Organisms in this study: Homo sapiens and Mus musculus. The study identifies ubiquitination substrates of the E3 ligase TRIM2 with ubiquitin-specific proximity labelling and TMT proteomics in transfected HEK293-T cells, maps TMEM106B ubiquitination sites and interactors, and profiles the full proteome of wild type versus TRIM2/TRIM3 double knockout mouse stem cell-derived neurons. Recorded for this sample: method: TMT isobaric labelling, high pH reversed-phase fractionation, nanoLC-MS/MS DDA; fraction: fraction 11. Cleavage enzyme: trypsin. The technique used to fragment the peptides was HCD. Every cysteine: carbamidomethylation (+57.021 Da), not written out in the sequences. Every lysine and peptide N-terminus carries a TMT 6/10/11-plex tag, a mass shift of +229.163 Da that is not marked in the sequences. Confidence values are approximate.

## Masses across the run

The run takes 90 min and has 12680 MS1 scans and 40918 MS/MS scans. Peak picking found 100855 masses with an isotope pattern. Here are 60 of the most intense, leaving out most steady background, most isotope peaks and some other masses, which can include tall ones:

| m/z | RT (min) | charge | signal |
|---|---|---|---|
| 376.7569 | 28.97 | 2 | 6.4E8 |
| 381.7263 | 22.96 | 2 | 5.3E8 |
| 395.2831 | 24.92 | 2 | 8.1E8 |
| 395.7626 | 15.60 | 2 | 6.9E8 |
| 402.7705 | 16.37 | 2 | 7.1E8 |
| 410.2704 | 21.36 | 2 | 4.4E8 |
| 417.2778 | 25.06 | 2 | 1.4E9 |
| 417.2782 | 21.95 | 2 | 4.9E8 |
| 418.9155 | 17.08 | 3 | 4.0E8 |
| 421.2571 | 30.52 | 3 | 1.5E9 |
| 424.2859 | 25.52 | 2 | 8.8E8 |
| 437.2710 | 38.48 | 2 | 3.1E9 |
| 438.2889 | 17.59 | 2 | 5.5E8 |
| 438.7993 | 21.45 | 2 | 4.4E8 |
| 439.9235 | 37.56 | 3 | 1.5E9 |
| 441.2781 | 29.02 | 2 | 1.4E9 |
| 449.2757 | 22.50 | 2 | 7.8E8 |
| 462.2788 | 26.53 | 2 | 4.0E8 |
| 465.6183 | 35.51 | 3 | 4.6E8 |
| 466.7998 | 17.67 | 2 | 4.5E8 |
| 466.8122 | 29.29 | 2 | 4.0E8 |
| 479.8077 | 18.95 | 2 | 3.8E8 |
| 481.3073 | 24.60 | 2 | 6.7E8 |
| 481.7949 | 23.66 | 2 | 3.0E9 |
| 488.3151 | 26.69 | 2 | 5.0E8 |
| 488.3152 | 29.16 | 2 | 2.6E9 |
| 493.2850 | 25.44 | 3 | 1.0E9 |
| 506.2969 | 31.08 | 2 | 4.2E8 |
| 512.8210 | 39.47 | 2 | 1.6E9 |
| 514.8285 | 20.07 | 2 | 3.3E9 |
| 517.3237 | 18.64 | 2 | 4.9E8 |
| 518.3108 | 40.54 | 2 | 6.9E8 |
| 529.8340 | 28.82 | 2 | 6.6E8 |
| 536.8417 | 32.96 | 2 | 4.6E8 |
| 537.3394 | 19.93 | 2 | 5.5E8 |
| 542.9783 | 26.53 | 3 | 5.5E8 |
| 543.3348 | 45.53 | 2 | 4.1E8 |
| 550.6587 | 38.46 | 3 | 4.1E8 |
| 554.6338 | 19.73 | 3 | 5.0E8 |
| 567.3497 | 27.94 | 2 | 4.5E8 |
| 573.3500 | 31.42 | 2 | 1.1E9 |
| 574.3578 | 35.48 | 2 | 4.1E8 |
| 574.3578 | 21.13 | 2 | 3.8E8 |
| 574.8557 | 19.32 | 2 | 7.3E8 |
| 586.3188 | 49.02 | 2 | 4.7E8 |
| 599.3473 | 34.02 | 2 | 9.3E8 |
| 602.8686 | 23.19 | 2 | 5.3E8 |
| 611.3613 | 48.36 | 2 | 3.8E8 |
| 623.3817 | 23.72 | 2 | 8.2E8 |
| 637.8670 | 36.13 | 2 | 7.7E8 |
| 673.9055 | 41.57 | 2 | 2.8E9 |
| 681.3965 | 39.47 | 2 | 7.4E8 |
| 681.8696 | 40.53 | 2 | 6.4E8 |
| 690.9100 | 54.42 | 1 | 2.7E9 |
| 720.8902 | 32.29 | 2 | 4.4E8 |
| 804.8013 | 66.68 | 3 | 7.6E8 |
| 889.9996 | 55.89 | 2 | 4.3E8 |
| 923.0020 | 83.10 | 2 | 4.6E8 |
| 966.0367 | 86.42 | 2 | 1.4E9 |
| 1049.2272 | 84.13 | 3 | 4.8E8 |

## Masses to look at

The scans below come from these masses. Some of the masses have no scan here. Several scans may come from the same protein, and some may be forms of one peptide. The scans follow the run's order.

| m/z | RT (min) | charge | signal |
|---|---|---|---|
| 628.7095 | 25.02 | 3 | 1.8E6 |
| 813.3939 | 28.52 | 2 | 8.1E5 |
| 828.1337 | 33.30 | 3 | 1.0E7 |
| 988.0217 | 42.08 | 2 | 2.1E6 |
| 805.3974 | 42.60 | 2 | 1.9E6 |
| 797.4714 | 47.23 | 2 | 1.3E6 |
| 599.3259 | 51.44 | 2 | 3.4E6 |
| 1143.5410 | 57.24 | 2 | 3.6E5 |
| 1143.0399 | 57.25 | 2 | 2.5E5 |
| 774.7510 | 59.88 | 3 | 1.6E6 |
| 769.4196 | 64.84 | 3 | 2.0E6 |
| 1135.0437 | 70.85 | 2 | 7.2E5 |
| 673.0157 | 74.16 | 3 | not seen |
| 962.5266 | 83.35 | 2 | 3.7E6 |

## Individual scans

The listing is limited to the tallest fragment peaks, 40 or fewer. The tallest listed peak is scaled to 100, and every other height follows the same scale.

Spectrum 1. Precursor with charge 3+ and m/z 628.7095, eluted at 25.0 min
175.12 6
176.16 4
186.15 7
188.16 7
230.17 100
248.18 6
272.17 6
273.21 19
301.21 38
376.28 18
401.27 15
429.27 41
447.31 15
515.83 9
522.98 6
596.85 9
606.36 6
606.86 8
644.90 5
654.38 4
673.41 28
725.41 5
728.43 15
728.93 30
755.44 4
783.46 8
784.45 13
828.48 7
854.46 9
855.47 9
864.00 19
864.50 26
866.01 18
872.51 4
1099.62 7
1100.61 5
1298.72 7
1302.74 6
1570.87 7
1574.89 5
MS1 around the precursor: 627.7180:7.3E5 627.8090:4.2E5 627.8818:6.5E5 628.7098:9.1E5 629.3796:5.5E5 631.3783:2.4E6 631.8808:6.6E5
Best match: AQPAGAEKPEAK
Confidence in the match: 99%
Also possible: none
Source protein: Bifunctional glutamate/proline--tRNA ligase (Eprs1, Q8CGC7)
Fragment assignments:
230.17 → intact tag
273.21 → a1
301.21 → b1
376.28 → y1
401.27 → a2
429.27 → b2
447.31 → y2
515.83 → y5 2+
606.36 → b8 2+
606.86 → b8 2+ isotope
654.38 → b5
673.41 → y4
725.41 → b6
728.43 → y10 2+
783.46 → y11-H2O 2+
854.46 → b7

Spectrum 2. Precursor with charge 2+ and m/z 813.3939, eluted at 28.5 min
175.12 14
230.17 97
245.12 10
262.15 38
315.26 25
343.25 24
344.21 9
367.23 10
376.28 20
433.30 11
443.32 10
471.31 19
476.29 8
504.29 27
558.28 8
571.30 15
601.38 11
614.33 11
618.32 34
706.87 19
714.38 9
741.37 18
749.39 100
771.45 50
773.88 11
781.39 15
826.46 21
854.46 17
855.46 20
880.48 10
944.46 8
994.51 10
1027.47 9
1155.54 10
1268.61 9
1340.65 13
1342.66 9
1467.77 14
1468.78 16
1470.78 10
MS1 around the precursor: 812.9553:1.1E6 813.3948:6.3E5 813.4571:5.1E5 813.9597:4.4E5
Best match: LQM(ox)QM(ox)DNLESR
Confidence in the match: 99%
Also possible: none
Source protein: Plexin-A4 (Plxna4, Q80UG2) (or a close relative)
Fragment assignments:
175.12 → y1
230.17 → intact tag
245.12 → y2-NH3
262.15 → y2
315.26 → a1
343.25 → b1
443.32 → a2
471.31 → b2
504.29 → y4
618.32 → y5
781.39 → p-CH4SO 2+

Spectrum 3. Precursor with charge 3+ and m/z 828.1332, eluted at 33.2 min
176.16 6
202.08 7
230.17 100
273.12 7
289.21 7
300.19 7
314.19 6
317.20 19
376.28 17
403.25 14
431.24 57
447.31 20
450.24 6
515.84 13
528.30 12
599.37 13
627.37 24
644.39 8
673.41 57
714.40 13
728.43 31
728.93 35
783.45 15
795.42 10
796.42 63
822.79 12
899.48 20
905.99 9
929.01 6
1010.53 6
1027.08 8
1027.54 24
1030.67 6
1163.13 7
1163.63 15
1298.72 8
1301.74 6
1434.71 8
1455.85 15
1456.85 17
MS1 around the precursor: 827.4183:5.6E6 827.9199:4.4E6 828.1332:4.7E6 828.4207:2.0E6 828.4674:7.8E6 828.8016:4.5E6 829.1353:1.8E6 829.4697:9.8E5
Relative to scan 1, the neutral mass is about 598.27 Da heavier. The peaks in common include that scan's y1, y2, y4, y5 2+ and y10 2+. Shifted by that mass: that scan's b1 to 899.48 (b7 here), b2 to 1027.54 (b8 here).
Best match: SNPVSNAQPAGAEKPEAK
Confidence in the match: 99%
Also possible: none
Source protein: Bifunctional glutamate/proline--tRNA ligase (Eprs1, Q8CGC7)
Fragment assignments:
202.08 → internal-SN
230.17 → intact tag
273.12 → internal-SNA
289.21 → a1
317.20 → b1
376.28 → y1
403.25 → a2
431.24 → b2
447.31 → y2
515.84 → y5 2+
528.30 → b3
599.37 → a4
627.37 → b4
644.39 → y8 2+
673.41 → y4
714.40 → b5
728.43 → y10 2+
728.93 → y10 2+ isotope
783.45 → y11-H2O 2+
899.48 → b7
1027.54 → b8
1030.67 → y5
1434.71 → b13-H2O
1455.85 → y10
1456.85 → y10 isotope

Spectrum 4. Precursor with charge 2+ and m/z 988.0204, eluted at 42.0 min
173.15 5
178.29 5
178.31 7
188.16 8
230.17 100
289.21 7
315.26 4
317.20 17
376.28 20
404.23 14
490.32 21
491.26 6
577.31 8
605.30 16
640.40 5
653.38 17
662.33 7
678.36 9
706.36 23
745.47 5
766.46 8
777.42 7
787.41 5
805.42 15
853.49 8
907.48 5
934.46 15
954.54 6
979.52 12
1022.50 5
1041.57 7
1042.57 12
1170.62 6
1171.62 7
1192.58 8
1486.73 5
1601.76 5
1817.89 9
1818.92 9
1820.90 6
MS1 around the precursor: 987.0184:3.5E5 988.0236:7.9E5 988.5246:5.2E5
Best match: SSSNTVESTSLYNK
Confidence in the match: 99%
Also possible: none
Source protein: Bifunctional glutamate/proline--tRNA ligase (Eprs1, Q8CGC7)
Fragment assignments:
230.17 → intact tag
289.21 → a1
317.20 → b1
376.28 → y1
404.23 → b2
490.32 → y2
491.26 → b3
577.31 → a4
605.30 → b4
653.38 → y3
678.36 → a5
706.36 → b5
766.46 → y4
787.41 → b6-H2O
805.42 → b6
853.49 → y5
934.46 → b7
954.54 → y6
1041.57 → y7
1170.62 → y8
1171.62 → y8 isotope

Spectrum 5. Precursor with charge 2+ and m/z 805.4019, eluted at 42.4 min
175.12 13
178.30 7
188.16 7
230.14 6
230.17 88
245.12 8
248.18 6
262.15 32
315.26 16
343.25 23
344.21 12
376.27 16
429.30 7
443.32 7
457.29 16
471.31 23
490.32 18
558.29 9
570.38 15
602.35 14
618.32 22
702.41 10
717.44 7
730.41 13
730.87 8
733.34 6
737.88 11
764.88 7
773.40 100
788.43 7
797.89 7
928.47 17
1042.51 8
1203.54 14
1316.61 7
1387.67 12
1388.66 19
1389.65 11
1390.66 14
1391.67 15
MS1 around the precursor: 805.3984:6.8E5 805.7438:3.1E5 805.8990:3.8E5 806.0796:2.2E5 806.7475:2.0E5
Compared with scan 2, the neutral mass is about 15.98 Da lighter. Shared peaks include scan 2's b1, b2, y1, y2 and y5.
Best match: LQMQM(ox)DNLESR
Confidence in the match: 90%
Also possible: none
Source protein: Plexin-A4 (Plxna4, Q80UG2) (or a close relative)
Fragment assignments:
175.12 → y1
230.17 → intact tag
245.12 → y2-NH3
262.15 → y2
315.26 → a1
343.25 → b1
443.32 → a2
471.31 → b2
602.35 → b3
618.32 → y5
702.41 → a4
730.41 → b4
733.34 → y6
773.40 → p-CH4SO 2+
928.47 → b6-CH4SO
1042.51 → b7-CH4SO
1203.54 → y10-CH4SO

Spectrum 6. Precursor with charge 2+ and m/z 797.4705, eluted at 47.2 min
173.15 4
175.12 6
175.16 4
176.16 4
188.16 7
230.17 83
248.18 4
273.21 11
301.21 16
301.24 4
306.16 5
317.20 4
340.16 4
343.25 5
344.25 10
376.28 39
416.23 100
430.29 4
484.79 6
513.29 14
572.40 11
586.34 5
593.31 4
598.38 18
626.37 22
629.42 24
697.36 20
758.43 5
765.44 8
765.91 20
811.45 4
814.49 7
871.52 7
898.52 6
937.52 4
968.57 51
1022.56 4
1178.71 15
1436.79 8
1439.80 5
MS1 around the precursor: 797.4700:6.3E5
Best match: ADPLPGGQGPVK
Confidence in the match: 99%
Also possible: none
Source protein: Low-density lipoprotein receptor-related protein 8 (Lrp8, Q924X6)
Fragment assignments:
230.17 → intact tag
273.21 → a1
301.21 → b1
340.16 → internal-PGGQ
376.28 → y1
416.23 → b2
484.79 → y8 2+
513.29 → b3
572.40 → y3
598.38 → a4
626.37 → b4
629.42 → y4
871.52 → y7
968.57 → y8
1178.71 → y10

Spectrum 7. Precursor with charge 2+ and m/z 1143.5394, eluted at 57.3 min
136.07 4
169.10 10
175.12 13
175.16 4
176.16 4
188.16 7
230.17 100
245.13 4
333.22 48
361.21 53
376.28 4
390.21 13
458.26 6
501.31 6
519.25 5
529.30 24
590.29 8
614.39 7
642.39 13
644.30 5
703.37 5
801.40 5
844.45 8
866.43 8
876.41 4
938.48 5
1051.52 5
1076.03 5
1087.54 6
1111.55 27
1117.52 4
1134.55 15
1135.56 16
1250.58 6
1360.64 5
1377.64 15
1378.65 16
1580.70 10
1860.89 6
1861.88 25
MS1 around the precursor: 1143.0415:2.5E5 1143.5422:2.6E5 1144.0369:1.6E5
Best match: MPAISDQDM(ox)NAYLAEQSR as its M+1 isotope
Confidence in the match: 99%
Also possible: none
Source protein: Plexin-A4 (Plxna4, Q80UG2)
Fragment assignments:
136.07 → Y immonium
169.10 → internal-PA
175.12 → y1
230.17 → intact tag
245.13 → y2-NH3
333.22 → a1
361.21 → b1
390.21 → y3
458.26 → b2
501.31 → a3
519.25 → y4
529.30 → b3
590.29 → y5
614.39 → a4
642.39 → b4
703.37 → y6
844.45 → b6
866.43 → y7
1051.52 → y9
1087.54 → b8
1134.55 → y10-CH4SO
1135.56 → y10-CH4SO isotope
1377.64 → y12-CH4SO
1378.65 → y12-CH4SO isotope
1860.89 → y17-CH4SO
1861.88 → y17-CH4SO isotope

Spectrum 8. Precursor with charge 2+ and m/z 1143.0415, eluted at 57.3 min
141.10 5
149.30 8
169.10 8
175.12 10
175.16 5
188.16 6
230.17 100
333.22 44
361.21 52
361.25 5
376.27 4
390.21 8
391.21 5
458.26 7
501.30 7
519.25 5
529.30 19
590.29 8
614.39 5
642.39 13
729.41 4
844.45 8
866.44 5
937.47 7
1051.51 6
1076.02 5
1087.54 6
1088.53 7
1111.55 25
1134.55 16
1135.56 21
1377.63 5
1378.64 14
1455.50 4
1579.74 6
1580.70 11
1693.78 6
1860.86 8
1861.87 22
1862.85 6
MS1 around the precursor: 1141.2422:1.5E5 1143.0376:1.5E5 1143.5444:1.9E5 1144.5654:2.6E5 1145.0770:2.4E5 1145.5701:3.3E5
Best match: MPAISDQDM(ox)NAYLAEQSR
Confidence in the match: 99%
Also possible: none
Source protein: Plexin-A4 (Plxna4, Q80UG2)
Fragment assignments:
141.10 → internal-PA-CO
169.10 → internal-PA
175.12 → y1
230.17 → intact tag
333.22 → a1
361.21 → b1
390.21 → y3
458.26 → b2
501.30 → a3
519.25 → y4
529.30 → b3
590.29 → y5
614.39 → a4
642.39 → b4
729.41 → b5
844.45 → b6
866.44 → y7
937.47 → y8
1051.51 → y9
1087.54 → b8
1134.55 → y10-CH4SO
1135.56 → y10-CH4SO isotope
1377.63 → y12-CH4SO

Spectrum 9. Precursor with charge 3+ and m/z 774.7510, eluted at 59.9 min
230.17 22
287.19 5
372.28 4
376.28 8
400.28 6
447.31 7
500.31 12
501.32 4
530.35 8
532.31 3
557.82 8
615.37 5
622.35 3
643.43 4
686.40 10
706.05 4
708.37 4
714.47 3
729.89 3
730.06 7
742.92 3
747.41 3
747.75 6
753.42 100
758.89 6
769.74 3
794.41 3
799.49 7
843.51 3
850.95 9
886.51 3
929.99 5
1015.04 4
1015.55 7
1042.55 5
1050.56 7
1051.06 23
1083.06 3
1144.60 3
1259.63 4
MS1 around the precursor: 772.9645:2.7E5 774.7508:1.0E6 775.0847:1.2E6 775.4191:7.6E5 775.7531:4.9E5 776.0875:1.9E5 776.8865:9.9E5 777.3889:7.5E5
Best match: GITNALSEEDREALM(ox)AK
Confidence in the match: 99%
Also possible: none
Source protein: Bifunctional glutamate/proline--tRNA ligase (Eprs1, Q8CGC7)
Fragment assignments:
230.17 → intact tag
287.19 → b1
372.28 → a2
376.28 → y1
400.28 → b2
447.31 → y2
500.31 → y7-CH4SO 2+
501.32 → b3
530.35 → y3-CH4SO
532.31 → y7 2+
615.37 → b4
643.43 → y4-CH4SO
686.40 → b5
708.37 → b11 2+
714.47 → y5-CH4SO
753.42 → p-CH4SO 3+
799.49 → b6
843.51 → y6-CH4SO
886.51 → b7
1144.60 → b9
1259.63 → b10

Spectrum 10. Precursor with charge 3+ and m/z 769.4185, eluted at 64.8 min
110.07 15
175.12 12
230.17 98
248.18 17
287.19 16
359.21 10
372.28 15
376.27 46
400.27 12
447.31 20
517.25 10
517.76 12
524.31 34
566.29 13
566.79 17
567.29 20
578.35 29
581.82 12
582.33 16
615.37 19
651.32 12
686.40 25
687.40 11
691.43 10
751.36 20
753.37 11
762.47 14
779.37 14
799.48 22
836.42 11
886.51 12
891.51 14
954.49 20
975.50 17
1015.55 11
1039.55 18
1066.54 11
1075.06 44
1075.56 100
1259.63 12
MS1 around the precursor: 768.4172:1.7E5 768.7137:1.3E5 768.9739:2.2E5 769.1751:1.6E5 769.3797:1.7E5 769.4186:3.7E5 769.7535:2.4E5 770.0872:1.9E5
Compared with scan 9, this peptide measures about 16.00 Da lighter. Recurring here: that scan's b2, b4, b5, b6, b7, b10, y1 and y2. Moved by the same mass, divided by the ion's charge: that scan's y7 2+ to 524.31.
Best match: GITNALSEEDREALMAK
Confidence in the match: 99%
Also possible: none
Source protein: Bifunctional glutamate/proline--tRNA ligase (Eprs1, Q8CGC7)
Fragment assignments:
230.17 → intact tag
287.19 → b1
372.28 → a2
376.27 → y1
400.27 → b2
447.31 → y2
524.31 → y7 2+
578.35 → y3
581.82 → y8 2+
582.33 → y8 2+ isotope
615.37 → b4
686.40 → b5
691.43 → y4
762.47 → y5
799.48 → b6
886.51 → b7
891.51 → y6
1015.55 → b8
1259.63 → b10

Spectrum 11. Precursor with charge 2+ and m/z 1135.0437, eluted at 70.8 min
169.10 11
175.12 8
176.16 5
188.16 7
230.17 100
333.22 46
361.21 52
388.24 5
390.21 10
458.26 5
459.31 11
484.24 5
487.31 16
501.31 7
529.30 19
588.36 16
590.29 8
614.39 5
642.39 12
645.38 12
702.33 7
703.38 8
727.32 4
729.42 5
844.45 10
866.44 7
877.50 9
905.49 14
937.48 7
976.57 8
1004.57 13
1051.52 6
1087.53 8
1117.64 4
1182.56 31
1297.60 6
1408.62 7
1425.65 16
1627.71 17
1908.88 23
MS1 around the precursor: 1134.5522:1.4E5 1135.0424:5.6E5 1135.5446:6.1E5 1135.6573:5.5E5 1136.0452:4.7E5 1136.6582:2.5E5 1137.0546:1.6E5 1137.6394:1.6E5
Compared with scan 8, this peptide measures about 16.00 Da lighter. The peaks in common include that scan's b6, b8, y1, y3, y5, y7, y8 and y9.
Best match: MPAISDQDMNAYLAEQSR
Confidence in the match: 99%
Also possible: none
Source protein: Plexin-A4 (Plxna4, Q80UG2)
Fragment assignments:
169.10 → internal-PA
175.12 → y1
230.17 → intact tag
333.22 → a1
361.21 → b1
390.21 → y3
458.26 → b2
484.24 → internal-PAISD
501.31 → a3
529.30 → b3
590.29 → y5
614.39 → a4
642.39 → b4
703.38 → y6
729.42 → b5
844.45 → b6
866.44 → y7
937.48 → y8
1051.52 → y9
1087.53 → b8
1182.56 → y10
1297.60 → y11
1408.62 → y12-NH3
1425.65 → y12
1627.71 → y14
1908.88 → y17

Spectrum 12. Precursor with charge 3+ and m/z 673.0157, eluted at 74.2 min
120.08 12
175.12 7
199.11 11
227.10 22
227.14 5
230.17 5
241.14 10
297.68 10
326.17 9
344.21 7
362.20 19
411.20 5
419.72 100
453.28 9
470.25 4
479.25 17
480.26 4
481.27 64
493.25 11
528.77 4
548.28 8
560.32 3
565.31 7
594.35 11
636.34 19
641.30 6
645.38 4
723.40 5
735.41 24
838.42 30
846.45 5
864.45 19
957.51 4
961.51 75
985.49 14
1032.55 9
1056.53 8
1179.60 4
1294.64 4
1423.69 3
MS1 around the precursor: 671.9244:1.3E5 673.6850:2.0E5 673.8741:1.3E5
Best match: NHIEDFAPEVAW(kyn)VTR
Confidence in the match: 85%
Also possible: something unlisted (confidence 15%)
Source protein: Bifunctional glutamate/proline--tRNA ligase (Eprs1, Q8CGC7)
Fragment assignments:
120.08 → F immonium
175.12 → y1
199.11 → internal-PE-CO
227.10 → internal-PE
230.17 → intact tag
241.14 → b2 2+
297.68 → b3 2+
326.17 → internal-PEV
344.21 → b1
362.20 → b4 2+
411.20 → b5-NH3 2+
419.72 → b5 2+
453.28 → a2
481.27 → b2
493.25 → b6 2+
528.77 → b7 2+
548.28 → y4-NH3
565.31 → y4
594.35 → b3
636.34 → y5
723.40 → b4
735.41 → y6
838.42 → b5
846.45 → y7-H2O
864.45 → y7
961.51 → y8
985.49 → b6
1032.55 → y9
1056.53 → b7
1179.60 → y10
1294.64 → y11
1423.69 → y12

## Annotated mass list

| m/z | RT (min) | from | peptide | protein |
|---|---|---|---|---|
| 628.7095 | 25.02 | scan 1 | AQPAGAEKPEAK | Eprs1 |
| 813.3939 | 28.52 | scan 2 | LQM(ox)QM(ox)DNLESR | Plxna4 (or a close relative) |
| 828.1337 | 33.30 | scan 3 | SNPVSNAQPAGAEKPEAK | Eprs1 |
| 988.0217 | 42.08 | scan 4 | SSSNTVESTSLYNK | Eprs1 |
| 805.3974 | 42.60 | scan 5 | LQMQM(ox)DNLESR | Plxna4 (or a close relative) |
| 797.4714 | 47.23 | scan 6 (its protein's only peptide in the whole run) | ADPLPGGQGPVK | Lrp8 (rests on one peptide) |
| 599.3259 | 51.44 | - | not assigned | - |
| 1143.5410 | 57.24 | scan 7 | MPAISDQDM(ox)NAYLAEQSR as its M+1 isotope | Plxna4 |
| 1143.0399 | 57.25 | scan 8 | MPAISDQDM(ox)NAYLAEQSR | Plxna4 |
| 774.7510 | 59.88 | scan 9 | GITNALSEEDREALM(ox)AK | Eprs1 |
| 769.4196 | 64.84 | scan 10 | GITNALSEEDREALMAK | Eprs1 |
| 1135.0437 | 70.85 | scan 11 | MPAISDQDMNAYLAEQSR | Plxna4 |
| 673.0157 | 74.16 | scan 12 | NHIEDFAPEVAW(kyn)VTR | Eprs1 |
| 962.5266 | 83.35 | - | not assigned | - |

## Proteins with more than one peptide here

- Scans 1, 3, 4, 9, 10 and 12: 5 peptides of Bifunctional glutamate/proline--tRNA ligase (Eprs1, Q8CGC7). These scans cover residues 816-829, 885-902, 1092-1106 and 1310-1326 of its 1512 residues.
- Scans 2, 5, 7, 8 and 11: 2 peptides of Plexin-A4 (Plxna4, Q80UG2). These scans cover residues 1273-1283 and 1820-1837 of its 1893 residues. 1 of the peptides could also come from a close relative.